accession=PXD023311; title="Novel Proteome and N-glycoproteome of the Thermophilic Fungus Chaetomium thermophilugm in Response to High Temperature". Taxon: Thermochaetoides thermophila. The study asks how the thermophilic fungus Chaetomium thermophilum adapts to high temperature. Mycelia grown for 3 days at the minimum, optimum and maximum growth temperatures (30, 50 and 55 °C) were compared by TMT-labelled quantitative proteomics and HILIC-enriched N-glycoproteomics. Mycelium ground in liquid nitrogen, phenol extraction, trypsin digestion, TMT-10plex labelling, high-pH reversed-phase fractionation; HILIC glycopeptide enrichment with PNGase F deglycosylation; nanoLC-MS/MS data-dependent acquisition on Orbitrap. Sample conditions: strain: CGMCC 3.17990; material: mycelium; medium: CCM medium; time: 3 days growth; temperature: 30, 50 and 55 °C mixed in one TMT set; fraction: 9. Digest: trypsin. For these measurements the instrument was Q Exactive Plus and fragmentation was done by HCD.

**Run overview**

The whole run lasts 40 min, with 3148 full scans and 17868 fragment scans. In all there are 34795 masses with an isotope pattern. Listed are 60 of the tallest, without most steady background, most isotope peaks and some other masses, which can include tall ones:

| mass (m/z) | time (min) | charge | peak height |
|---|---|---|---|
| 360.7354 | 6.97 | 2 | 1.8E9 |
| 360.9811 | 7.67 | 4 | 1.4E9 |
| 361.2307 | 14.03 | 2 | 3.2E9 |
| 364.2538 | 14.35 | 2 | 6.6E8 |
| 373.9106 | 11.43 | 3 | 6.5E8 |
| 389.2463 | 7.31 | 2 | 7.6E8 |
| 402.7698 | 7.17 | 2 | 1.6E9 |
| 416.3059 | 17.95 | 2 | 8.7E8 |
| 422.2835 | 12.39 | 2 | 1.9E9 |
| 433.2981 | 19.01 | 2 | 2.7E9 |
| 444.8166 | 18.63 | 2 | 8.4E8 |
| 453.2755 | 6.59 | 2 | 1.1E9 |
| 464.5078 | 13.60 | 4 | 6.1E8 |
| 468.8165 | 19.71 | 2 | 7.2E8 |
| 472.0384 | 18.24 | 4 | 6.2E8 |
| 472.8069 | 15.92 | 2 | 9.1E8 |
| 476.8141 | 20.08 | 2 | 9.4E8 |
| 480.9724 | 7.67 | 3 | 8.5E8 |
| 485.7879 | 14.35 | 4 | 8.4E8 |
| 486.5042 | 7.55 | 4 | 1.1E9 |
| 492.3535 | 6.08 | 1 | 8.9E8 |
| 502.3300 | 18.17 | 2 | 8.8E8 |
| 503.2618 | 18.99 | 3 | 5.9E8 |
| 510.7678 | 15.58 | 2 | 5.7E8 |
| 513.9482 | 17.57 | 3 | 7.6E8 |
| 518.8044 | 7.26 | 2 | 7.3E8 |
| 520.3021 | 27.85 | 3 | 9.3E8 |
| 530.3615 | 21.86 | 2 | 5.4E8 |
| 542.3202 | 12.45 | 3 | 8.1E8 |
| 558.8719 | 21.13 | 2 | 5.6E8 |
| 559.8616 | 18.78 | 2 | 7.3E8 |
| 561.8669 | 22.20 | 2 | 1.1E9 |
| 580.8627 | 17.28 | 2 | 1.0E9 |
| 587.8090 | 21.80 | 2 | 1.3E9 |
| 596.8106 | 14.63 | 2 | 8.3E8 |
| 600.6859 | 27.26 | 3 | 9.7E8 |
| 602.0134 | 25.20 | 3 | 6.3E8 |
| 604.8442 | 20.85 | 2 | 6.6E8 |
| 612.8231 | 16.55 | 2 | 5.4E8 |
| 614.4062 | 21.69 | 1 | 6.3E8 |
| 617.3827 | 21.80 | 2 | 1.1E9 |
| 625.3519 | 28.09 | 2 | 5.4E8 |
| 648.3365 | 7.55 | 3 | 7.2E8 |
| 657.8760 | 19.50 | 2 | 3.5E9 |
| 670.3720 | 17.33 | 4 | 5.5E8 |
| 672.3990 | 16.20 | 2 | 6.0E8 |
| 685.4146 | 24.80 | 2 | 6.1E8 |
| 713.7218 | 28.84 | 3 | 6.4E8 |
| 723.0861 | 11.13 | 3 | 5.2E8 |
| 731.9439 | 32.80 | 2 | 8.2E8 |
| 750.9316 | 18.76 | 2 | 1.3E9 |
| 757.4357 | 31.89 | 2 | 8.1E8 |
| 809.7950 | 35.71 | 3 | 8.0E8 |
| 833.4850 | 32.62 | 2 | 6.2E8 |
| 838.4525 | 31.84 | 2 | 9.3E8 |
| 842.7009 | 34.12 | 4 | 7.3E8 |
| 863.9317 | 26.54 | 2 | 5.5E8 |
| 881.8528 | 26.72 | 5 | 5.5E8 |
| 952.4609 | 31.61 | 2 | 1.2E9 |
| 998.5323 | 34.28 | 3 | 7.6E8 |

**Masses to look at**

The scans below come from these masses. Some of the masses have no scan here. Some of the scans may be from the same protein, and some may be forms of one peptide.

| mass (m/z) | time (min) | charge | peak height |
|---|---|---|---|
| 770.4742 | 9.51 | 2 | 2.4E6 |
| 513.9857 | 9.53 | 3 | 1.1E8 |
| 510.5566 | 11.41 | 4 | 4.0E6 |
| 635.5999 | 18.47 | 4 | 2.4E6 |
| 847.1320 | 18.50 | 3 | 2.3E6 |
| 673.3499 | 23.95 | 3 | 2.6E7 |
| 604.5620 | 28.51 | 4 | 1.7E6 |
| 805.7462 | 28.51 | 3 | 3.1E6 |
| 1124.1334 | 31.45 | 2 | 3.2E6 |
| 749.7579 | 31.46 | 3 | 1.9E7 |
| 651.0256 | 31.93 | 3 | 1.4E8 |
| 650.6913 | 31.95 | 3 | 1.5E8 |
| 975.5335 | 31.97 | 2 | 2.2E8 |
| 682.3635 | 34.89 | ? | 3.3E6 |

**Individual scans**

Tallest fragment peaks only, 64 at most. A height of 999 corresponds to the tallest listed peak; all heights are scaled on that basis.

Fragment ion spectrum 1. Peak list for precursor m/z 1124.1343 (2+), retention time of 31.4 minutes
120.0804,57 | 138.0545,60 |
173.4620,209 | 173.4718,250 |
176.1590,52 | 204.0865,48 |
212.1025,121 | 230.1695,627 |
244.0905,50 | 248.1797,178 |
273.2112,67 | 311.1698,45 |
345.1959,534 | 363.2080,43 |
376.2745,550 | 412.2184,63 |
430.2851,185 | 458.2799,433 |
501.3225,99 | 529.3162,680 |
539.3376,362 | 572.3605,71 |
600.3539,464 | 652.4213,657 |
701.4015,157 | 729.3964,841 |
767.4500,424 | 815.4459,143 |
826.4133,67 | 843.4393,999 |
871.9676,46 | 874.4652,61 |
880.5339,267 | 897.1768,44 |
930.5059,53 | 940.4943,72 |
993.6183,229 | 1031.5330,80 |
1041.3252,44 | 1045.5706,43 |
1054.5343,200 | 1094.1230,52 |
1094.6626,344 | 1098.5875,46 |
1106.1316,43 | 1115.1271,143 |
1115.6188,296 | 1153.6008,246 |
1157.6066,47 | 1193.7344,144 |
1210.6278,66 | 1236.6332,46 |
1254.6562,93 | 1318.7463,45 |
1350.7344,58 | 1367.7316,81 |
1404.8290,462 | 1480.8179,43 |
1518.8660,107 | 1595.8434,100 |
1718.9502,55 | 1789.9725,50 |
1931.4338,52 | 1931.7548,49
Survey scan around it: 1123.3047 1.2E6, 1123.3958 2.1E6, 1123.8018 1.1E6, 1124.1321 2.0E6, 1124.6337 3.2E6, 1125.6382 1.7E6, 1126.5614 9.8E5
Fragment ions:
376.2745,y1
539.3376,y2
652.4213,y3
767.4500,y4
880.5339,y5
993.6183,y6
1094.6626,y7
1193.7344,y8
1404.8290,y10
1518.8660,y11
1718.9502,y13
1789.9725,y14
345.1959,b1
458.2799,b2
529.3162,b3
600.3539,b4
729.3964,b5
843.4393,b6
940.4943,b7
1054.5343,b8
1153.6008,b9
1254.6562,b10
1367.7316,b11
1480.8179,b12
1595.8434,b13
826.4133,b6-NH3
1236.6332,b10-H2O
430.2851,a2
501.3225,a3
572.3605,a4
701.4015,a5
815.4459,a6
1115.1271,parent-H2O++
1115.6188,parent-NH3++
212.1025,NP internal
244.0905,EN internal
311.1698,PNV internal
412.2184,PNVT internal
230.1695,cleaved tag
Interpretation: (tmt)-DIAAENPNVTLIDLYK(tmt)
Posterior probability: 0.99

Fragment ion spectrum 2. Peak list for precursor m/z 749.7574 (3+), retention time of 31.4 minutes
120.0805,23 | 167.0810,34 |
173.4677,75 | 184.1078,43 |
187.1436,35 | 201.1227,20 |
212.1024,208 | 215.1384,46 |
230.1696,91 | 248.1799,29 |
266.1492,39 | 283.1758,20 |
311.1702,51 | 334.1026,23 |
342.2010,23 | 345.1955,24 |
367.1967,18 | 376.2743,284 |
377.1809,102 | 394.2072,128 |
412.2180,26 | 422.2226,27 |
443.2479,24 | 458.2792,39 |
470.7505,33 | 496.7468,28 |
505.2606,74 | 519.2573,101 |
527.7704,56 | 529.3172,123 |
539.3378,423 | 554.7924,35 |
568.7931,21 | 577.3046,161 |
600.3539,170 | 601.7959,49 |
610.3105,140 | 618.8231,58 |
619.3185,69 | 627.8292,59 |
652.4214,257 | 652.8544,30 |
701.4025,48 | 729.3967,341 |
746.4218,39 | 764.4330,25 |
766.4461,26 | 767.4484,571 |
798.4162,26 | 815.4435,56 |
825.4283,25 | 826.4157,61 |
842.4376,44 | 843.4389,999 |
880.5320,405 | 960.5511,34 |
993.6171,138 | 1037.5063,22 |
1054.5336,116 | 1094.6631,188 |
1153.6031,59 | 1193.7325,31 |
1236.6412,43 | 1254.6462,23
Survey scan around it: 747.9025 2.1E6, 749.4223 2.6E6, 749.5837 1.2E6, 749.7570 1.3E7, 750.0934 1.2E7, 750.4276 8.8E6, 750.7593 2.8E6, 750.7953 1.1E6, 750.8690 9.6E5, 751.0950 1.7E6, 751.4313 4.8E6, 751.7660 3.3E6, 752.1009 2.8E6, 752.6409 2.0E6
The same neutral mass as scan 1, in a different charge state and at about the same time. Shared peaks include scan 1's y1, y2, y3, y4, y5, y6, y7 and y8.
Fragment ions:
376.2743,y1
539.3378,y2
652.4214,y3
767.4484,y4
880.5320,y5
993.6171,y6
1094.6631,y7
1193.7325,y8
345.1955,b1
458.2792,b2
529.3172,b3
600.3539,b4
729.3967,b5
843.4389,b6
1054.5336,b8
1153.6031,b9
1254.6462,b10
825.4283,b6-H2O
826.4157,b6-NH3
1037.5063,b8-NH3
1236.6412,b10-H2O
701.4025,a5
815.4435,a6
184.1078,NP-CO internal
187.1436,TL-CO internal
201.1227,VT internal
212.1024,NP internal
215.1384,TL internal
311.1702,PNV internal
342.2010,LID internal
412.2180,PNVT internal
443.2479,TLID internal
505.2606,IDLY internal
230.1696,cleaved tag
Interpretation: (tmt)-DIAAENPNVTLIDLYK(tmt)
Posterior probability: 0.99

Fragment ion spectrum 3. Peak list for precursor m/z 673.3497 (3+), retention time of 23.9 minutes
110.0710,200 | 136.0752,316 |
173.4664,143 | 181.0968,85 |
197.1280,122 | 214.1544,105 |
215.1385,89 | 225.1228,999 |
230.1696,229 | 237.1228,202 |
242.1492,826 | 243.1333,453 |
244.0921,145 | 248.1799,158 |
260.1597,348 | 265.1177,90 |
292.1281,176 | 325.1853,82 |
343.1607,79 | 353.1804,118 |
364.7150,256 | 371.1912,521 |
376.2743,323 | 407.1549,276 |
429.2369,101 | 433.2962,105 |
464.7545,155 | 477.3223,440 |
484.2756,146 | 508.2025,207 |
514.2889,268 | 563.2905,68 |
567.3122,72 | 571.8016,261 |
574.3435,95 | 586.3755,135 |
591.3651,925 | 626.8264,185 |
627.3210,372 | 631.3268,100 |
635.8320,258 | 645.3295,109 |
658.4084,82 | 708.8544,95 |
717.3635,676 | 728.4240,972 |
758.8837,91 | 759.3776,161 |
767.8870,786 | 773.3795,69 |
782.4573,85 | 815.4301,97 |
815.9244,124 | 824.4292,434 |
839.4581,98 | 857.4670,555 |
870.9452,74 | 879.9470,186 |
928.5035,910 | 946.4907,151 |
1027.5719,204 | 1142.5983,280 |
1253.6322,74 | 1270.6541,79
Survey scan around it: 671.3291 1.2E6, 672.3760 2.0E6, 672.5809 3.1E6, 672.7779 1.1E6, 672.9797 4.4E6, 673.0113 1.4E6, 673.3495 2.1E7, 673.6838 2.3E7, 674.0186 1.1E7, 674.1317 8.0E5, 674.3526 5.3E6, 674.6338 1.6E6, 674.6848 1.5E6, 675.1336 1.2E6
Fragment ions:
376.2743,y1
477.3223,y2
591.3651,y3
728.4240,y4
364.7150,y4++
857.4670,y5
429.2369,y5++
928.5035,y6
464.7545,y6++
1027.5719,y7
514.2889,y7++
1142.5983,y8
571.8016,y8++
1270.6541,y9
635.8320,y9++
717.3635,y10++
767.8870,y11++
824.4292,y12++
243.1333,b2
371.1912,b3
484.2756,b4
574.3435,y3-NH3
839.4581,y5-H2O
563.2905,y8-NH3++
1253.6322,y9-NH3
626.8264,y9-H2O++
627.3210,y9-NH3++
708.8544,y10-NH3++
758.8837,y11-H2O++
759.3776,y11-NH3++
815.4301,y12-H2O++
879.9470,y13-NH3++
225.1228,b2-H2O
353.1804,b3-H2O
567.3122,b5-H2O
215.1385,a2
214.1544,LQ-CO internal
237.1228,TY-CO internal
242.1492,LQ internal
244.0921,QD internal
265.1177,TY internal
292.1281,YQ internal
343.1607,QDV internal
407.1549,YQD internal
508.2025,TYQD internal
110.0710,imm. H
136.0752,imm. Y
230.1696,cleaved tag
815.9244,y12-H2O++ isotope
Interpretation: (ac)-SLQLTYQDVAEHNTK(tmt)
Posterior probability: 0.99

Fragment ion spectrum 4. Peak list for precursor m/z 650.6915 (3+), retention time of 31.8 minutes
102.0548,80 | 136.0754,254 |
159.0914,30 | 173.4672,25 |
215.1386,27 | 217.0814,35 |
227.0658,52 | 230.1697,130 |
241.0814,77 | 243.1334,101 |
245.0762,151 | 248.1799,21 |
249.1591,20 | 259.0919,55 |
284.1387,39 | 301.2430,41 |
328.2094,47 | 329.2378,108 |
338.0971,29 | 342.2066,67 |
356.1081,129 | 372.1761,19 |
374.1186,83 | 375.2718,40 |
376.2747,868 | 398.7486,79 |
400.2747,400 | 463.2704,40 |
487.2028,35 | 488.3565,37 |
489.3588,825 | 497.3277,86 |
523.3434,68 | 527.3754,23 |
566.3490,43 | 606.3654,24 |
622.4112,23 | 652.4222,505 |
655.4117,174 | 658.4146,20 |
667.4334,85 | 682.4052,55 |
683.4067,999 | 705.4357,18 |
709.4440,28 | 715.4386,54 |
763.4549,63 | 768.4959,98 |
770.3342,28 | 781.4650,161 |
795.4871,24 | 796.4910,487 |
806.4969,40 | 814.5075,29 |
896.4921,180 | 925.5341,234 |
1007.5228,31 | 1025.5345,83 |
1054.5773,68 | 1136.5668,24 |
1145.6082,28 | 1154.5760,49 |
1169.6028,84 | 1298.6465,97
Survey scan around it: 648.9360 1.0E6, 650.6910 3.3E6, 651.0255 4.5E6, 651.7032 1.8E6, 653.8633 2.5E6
Fragment ions:
376.2747,y1
489.3588,y2
652.4222,y3
781.4650,y4
896.4921,y5
1025.5345,y6
1154.5760,y7
329.2378,b1
400.2747,b2
497.3277,b3
683.4067,b4
796.4910,b5
925.5341,b6
1054.5773,b7
1169.6028,b8
1298.6465,b9
763.4549,y4-H2O
1007.5228,y6-H2O
1136.5668,y7-H2O
301.2430,a1
655.4117,a4
768.4959,a5
215.1386,LE-CO internal
217.0814,ED-CO internal
227.0658,ED-H2O internal
241.0814,EE-H2O internal
243.1334,LE internal
245.0762,ED internal
259.0919,EE internal
284.1387,PW internal
356.1081,EED-H2O internal
372.1761,LEE internal
374.1186,EED internal
487.2028,LEED internal
770.3342,PWLEED internal
102.0548,imm. E
136.0754,imm. Y
159.0914,imm. W
230.1697,cleaved tag
Interpretation: (tmt)-VAPWLEEDEYLK(tmt)
Posterior probability: 0.99

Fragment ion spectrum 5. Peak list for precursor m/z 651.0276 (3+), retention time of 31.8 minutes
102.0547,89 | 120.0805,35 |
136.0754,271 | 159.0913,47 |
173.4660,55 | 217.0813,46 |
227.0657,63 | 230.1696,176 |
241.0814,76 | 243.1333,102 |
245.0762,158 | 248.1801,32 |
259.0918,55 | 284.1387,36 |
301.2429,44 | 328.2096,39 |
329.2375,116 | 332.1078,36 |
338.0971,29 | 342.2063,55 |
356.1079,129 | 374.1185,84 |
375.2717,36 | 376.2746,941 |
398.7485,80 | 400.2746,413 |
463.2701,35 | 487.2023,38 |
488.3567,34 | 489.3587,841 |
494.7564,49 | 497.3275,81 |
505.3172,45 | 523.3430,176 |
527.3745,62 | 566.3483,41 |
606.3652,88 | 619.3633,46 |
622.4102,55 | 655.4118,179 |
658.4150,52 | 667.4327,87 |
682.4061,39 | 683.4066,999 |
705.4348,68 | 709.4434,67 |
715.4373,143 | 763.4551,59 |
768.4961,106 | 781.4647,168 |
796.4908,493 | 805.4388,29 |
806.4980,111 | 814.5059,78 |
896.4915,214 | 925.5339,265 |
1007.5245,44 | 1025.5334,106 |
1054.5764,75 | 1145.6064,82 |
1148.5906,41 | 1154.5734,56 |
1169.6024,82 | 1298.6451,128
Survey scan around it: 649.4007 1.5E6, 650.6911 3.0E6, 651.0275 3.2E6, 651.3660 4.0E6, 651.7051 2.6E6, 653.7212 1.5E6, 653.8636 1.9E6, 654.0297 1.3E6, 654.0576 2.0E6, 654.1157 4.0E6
Fragment ions:
376.2746,y1
489.3587,y2
781.4647,y4
896.4915,y5
1025.5334,y6
1154.5734,y7
329.2375,b1
400.2746,b2
497.3275,b3
683.4066,b4
796.4908,b5
925.5339,b6
1054.5764,b7
1169.6024,b8
1298.6451,b9
763.4551,y4-H2O
1007.5245,y6-H2O
301.2429,a1
655.4118,a4
768.4961,a5
217.0813,ED-CO internal
227.0657,ED-H2O internal
241.0814,EE-H2O internal
243.1333,LE internal
245.0762,ED internal
259.0918,EE internal
284.1387,PW internal
356.1079,EED-H2O internal
374.1185,EED internal
487.2023,LEED internal
102.0547,imm. E
136.0754,imm. Y
159.0913,imm. W
230.1696,cleaved tag
Interpretation: (tmt)-VAPWLEEDEYLK(tmt) isolated at M+1
Posterior probability: 0.99

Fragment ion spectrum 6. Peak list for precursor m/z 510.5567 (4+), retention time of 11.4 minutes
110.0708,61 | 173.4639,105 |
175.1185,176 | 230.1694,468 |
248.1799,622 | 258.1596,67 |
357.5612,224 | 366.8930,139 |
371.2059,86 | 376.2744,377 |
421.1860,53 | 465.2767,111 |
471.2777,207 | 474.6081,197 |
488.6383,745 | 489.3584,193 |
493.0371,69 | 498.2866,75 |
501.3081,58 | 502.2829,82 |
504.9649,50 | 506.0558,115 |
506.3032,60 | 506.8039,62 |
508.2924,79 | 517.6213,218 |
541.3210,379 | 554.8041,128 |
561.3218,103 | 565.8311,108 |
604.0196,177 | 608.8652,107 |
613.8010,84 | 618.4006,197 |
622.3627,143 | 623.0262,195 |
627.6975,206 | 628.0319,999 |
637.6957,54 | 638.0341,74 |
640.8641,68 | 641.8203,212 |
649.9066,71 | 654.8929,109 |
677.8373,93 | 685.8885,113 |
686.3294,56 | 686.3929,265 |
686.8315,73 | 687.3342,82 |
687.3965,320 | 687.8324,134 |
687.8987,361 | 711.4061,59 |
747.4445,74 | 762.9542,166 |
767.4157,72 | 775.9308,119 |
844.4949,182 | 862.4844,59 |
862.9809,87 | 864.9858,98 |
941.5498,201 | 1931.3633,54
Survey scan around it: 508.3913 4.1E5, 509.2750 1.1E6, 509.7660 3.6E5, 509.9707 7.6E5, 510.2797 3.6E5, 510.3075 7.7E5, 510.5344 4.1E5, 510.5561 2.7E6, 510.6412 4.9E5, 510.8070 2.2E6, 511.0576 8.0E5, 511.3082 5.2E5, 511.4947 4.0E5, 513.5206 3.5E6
Fragment ions:
376.2744,y1
489.3584,y2
618.4006,y3
747.4445,y4
844.4949,y5
941.5498,y6
471.2777,y6++
649.9066,y7++
762.9542,y9++
258.1596,b2++
371.2059,b4++
366.8930,b5+++
711.4061,b8++
474.6081,b8+++
775.9308,b9++
517.6213,b9+++
498.2866,b2-NH3
541.3210,b5-NH3++
767.4157,b9-NH3++
506.0558,parent-H2O++++
506.3032,parent-NH3++++
230.1694,cleaved tag
Interpretation: (tmt)-ERPEK(tmt)PPEEIK(tmt)
Posterior probability: 0.99

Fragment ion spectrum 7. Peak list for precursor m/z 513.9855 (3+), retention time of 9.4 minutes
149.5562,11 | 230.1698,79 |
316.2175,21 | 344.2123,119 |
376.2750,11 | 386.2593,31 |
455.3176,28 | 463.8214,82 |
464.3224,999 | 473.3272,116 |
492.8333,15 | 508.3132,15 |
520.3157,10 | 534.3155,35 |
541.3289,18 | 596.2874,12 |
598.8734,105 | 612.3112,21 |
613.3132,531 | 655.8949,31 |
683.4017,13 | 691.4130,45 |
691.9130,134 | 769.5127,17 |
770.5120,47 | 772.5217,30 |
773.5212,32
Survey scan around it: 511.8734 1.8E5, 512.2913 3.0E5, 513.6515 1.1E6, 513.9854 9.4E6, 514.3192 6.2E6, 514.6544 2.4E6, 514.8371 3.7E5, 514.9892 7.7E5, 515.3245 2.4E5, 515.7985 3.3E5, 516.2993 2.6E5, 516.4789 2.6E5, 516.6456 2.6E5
Fragment ions:
376.2750,y1
473.3272,y2
464.3224,y4++
598.8734,y7++
344.2123,b1
613.3132,b4
534.3155,b6++
455.3176,y2-H2O
596.2874,b4-NH3
316.2175,a1
508.3132,parent-NH3+++
230.1698,cleaved tag
Interpretation: (tmt)-NPGDPK(tmt)PK(tmt)
Posterior probability: 0.99

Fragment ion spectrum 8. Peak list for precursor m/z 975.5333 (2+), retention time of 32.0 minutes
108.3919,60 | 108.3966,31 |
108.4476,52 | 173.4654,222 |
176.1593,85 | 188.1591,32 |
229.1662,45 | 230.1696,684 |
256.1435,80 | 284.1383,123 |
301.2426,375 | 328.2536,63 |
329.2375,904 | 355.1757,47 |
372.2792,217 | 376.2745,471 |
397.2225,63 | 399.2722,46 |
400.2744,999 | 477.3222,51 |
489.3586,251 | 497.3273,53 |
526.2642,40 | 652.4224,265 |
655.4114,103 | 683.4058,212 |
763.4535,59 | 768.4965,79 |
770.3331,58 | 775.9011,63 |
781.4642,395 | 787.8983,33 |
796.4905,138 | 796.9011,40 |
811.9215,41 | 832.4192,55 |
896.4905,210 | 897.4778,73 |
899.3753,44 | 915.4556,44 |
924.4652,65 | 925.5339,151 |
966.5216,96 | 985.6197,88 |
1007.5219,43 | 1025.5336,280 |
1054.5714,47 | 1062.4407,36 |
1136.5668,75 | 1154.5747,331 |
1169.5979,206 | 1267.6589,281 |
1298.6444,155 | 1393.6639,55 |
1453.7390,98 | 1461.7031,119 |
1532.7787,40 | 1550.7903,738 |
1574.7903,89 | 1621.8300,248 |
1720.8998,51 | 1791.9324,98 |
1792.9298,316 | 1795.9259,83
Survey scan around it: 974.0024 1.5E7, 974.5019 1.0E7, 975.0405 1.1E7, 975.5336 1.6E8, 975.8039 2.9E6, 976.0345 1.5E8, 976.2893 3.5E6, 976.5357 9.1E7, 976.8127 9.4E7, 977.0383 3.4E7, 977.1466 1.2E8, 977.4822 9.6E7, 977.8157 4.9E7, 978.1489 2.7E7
The same neutral mass as scan 4, at another charge and at about the same time. The peaks in common include scan 4's b9, y1, y2, y3, y4, y5, y6 and y7.
Fragment ions:
376.2745,y1
489.3586,y2
652.4224,y3
781.4642,y4
896.4905,y5
1025.5336,y6
1154.5747,y7
1267.6589,y8
1453.7390,y9
1550.7903,y10
775.9011,y10++
1621.8300,y11
329.2375,b1
400.2744,b2
497.3273,b3
683.4058,b4
796.4905,b5
925.5339,b6
1054.5714,b7
1169.5979,b8
1298.6444,b9
1461.7031,b10
1574.7903,b11
763.4535,y4-H2O
1007.5219,y6-H2O
1136.5668,y7-H2O
1532.7787,y10-H2O
301.2426,a1
372.2792,a2
655.4114,a4
768.4965,a5
966.5216,parent-H2O++
256.1435,PW-CO internal
284.1383,PW internal
355.1757,APW internal
397.2225,PWL internal
526.2642,PWLE internal
770.3331,PWLEED internal
230.1696,cleaved tag
Interpretation: (tmt)-VAPWLEEDEYLK(tmt)
Posterior probability: 0.99

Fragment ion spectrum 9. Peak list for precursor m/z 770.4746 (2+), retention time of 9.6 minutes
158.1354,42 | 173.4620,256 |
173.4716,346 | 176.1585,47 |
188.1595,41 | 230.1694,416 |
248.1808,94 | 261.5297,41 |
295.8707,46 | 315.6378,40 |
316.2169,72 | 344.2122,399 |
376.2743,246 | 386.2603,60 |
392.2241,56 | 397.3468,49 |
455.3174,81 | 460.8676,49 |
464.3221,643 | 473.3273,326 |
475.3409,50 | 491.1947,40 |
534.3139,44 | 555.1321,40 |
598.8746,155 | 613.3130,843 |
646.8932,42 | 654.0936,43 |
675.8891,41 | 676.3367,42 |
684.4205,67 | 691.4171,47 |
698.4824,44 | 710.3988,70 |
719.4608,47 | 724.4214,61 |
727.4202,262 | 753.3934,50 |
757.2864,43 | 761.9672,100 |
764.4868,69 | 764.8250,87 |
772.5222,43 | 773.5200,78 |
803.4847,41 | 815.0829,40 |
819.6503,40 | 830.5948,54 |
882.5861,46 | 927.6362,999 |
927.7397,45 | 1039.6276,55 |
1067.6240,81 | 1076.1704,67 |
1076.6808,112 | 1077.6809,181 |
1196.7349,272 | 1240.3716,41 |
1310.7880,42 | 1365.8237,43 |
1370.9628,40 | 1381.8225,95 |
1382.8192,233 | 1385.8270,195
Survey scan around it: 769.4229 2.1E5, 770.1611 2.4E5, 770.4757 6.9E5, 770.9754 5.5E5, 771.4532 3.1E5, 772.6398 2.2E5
Same neutral mass as scan 7, at another charge and at about the same time. The peaks in common include that scan's b1, b4, b6++, y1, y2, y4++ and y7++.
Fragment ions:
376.2743,y1
473.3273,y2
927.6362,y4
464.3221,y4++
1196.7349,y7
598.8746,y7++
344.2122,b1
613.3130,b4
1067.6240,b6
534.3139,b6++
455.3174,y2-H2O
316.2169,a1
1039.6276,a6
761.9672,parent-NH3++
724.4214,PGDPK(tmt) internal
230.1694,cleaved tag
Interpretation: (tmt)-NPGDPK(tmt)PK(tmt)
Posterior probability: 0.95

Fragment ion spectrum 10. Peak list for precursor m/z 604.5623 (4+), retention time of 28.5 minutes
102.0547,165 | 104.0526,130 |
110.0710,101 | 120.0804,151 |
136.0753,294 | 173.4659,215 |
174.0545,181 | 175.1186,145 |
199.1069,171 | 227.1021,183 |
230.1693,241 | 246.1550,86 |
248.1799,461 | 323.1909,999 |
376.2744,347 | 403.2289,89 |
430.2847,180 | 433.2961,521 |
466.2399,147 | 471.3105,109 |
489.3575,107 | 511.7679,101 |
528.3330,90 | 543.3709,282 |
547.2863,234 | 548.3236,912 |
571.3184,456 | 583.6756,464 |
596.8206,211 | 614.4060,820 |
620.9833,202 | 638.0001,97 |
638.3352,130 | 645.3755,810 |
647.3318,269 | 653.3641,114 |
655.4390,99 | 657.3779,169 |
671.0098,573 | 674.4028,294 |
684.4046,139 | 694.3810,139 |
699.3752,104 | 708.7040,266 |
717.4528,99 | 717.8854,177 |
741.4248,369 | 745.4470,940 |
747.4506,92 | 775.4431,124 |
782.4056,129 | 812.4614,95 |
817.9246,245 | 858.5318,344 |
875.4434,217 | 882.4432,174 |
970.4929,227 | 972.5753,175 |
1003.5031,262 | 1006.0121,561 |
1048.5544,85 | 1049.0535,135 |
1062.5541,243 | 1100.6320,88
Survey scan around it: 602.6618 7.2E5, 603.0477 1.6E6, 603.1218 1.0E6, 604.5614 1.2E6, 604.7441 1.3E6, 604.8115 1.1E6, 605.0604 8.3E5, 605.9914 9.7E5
Fragment ions:
376.2744,y1
433.2961,y2
548.3236,y3
645.3755,y4
323.1909,y4++
430.2847,b2
543.3709,b3
614.4060,b4
745.4470,b5
858.5318,b6
972.5753,b7
1100.6320,b8
717.4528,a5
104.0526,imm. M
136.0753,imm. Y
230.1693,cleaved tag
Interpretation: (tmt)-TVLAMLNQDM(ox)TGYSPN(deam)GK(tmt)
Posterior probability: 0.99

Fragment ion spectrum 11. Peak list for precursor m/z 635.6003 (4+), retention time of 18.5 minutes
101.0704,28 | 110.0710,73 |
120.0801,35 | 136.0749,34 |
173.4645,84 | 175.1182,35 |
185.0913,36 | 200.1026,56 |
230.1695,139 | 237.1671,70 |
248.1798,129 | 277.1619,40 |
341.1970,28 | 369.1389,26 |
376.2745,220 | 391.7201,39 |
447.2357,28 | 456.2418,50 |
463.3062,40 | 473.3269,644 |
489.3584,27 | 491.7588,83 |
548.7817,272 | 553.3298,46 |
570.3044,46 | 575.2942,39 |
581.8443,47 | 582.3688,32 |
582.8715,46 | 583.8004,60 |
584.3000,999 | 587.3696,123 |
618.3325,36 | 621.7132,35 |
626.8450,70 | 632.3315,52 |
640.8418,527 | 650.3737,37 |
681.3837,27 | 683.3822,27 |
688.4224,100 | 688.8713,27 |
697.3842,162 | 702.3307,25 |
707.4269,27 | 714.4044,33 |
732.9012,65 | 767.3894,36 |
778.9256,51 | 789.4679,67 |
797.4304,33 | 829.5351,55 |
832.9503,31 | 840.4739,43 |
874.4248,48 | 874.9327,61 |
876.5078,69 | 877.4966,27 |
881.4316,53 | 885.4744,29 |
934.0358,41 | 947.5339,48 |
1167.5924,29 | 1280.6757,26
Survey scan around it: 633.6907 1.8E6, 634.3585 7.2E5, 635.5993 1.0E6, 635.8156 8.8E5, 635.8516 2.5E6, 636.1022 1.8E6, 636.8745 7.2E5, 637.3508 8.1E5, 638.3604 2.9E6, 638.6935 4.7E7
Fragment ions:
376.2745,y1
473.3269,y2
237.1671,y2++
587.3696,y3
688.4224,y4
789.4679,y5
947.5339,y7
553.3298,b3
681.3837,b4
341.1970,b4++
391.7201,b5++
456.2418,b6++
491.7588,b7++
548.7817,b8++
1167.5924,b9
584.3000,b9++
1280.6757,b10
640.8418,b10++
697.3842,b11++
732.9012,b12++
447.2357,b6-H2O++
575.2942,b9-H2O++
632.3315,b10-NH3++
688.8713,b11-NH3++
200.1026,AQ internal
101.0704,imm. Q
110.0710,imm. H
230.1695,cleaved tag
Interpretation: (tmt)-VSHQTEANALIAQASTTNPK(tmt)
Posterior probability: 0.99

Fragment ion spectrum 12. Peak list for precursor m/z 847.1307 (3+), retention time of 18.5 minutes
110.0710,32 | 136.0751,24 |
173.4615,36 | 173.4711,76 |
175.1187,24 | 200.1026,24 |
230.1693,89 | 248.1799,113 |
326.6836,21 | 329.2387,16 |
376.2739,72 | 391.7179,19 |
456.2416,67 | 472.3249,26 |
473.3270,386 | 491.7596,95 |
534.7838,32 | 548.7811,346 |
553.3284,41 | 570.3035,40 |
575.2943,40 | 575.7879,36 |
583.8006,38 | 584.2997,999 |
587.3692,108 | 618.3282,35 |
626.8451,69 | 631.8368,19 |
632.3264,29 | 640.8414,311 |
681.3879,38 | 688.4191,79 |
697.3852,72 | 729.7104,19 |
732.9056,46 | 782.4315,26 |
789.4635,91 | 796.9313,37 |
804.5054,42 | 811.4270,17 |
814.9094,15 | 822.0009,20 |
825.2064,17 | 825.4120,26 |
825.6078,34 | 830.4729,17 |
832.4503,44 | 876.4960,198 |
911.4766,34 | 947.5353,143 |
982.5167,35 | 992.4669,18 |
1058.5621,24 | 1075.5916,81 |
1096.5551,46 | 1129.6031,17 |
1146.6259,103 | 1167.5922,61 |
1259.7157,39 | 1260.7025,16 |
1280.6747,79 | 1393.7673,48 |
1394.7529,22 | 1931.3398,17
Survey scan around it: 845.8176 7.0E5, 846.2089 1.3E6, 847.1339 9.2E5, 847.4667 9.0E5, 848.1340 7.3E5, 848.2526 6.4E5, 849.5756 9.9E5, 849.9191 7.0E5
The same neutral mass as scan 11, at another charge and at about the same time. Shared peaks include that scan's b11++, b12++, y1, y2, y3, y4, y5 and y7.
Fragment ions:
376.2739,y1
473.3270,y2
587.3692,y3
688.4191,y4
789.4635,y5
876.4960,y6
947.5353,y7
1075.5916,y8
1146.6259,y9
1259.7157,y10
329.2387,b1
553.3284,b3
681.3879,b4
782.4315,b5
391.7179,b5++
911.4766,b6
456.2416,b6++
982.5167,b7
491.7596,b7++
1096.5551,b8
548.7811,b8++
1167.5922,b9
584.2997,b9++
1280.6747,b10
640.8414,b10++
1393.7673,b11
697.3852,b11++
732.9056,b12++
796.9313,b13++
832.4503,b14++
1058.5621,y8-NH3
1129.6031,y9-NH3
575.2943,b9-H2O++
575.7879,b9-NH3++
631.8368,b10-H2O++
632.3264,b10-NH3++
200.1026,AQ internal
110.0710,imm. H
230.1693,cleaved tag
Interpretation: (tmt)-VSHQTEANALIAQASTTNPK(tmt)
Posterior probability: 0.99

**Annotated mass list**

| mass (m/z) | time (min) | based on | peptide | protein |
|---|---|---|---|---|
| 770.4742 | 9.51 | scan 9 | (tmt)-NPGDPK(tmt)PK(tmt) | Putative membrane bound hemoprotein (G0SA93) |
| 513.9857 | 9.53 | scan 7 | (tmt)-NPGDPK(tmt)PK(tmt) | Putative membrane bound hemoprotein (G0SA93) |
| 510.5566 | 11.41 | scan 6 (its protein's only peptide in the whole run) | (tmt)-ERPEK(tmt)PPEEIK(tmt) | Guanylate kinase-like domain-containing protein (G0SFN8) (rests on one peptide) |
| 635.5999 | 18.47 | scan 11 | (tmt)-VSHQTEANALIAQASTTNPK(tmt) | Peptide hydrolase (G0S9N1) |
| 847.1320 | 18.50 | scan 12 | (tmt)-VSHQTEANALIAQASTTNPK(tmt) | Peptide hydrolase (G0S9N1) |
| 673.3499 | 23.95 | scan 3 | (ac)-SLQLTYQDVAEHNTK(tmt) | Putative membrane bound hemoprotein (G0SA93) |
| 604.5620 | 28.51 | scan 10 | (tmt)-TVLAMLNQDM(ox)TGYSPN(deam)GK(tmt) | Peptide hydrolase (G0S9N1) |
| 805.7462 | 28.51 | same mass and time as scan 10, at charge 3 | (tmt)-TVLAMLNQDM(ox)TGYSPN(deam)GK(tmt) | Peptide hydrolase (G0S9N1) |
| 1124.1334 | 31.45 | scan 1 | (tmt)-DIAAENPNVTLIDLYK(tmt) | SGNH hydrolase-type esterase domain-containing protein (G0S548) |
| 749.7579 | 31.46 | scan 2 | (tmt)-DIAAENPNVTLIDLYK(tmt) | SGNH hydrolase-type esterase domain-containing protein (G0S548) |
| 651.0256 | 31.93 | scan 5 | (tmt)-VAPWLEEDEYLK(tmt) isolated at M+1 | SGNH hydrolase-type esterase domain-containing protein (G0S548) |
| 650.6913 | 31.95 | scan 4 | (tmt)-VAPWLEEDEYLK(tmt) | SGNH hydrolase-type esterase domain-containing protein (G0S548) |
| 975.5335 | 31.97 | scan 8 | (tmt)-VAPWLEEDEYLK(tmt) | SGNH hydrolase-type esterase domain-containing protein (G0S548) |
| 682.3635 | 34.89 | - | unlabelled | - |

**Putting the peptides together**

- Scans 1, 2, 4, 5 and 8: 2 peptides of SGNH hydrolase-type esterase domain-containing protein (CTHT_0024070, G0S548, Chaetomium thermophilum). These scans cover residues 162-177 and 257-268 of its 272 residues.
- Scans 3, 7 and 9: 2 peptides of Putative membrane bound hemoprotein (CTHT_0041440, G0SA93, Chaetomium thermophilum). These scans cover residues 2-16 and 80-87 of its 136 residues.
- Scans 10, 11 and 12: 2 peptides of Peptide hydrolase (CTHT_0046490, G0S9N1, Chaetomium thermophilum). These scans cover residues 100-119 and 261-278 of its 374 residues.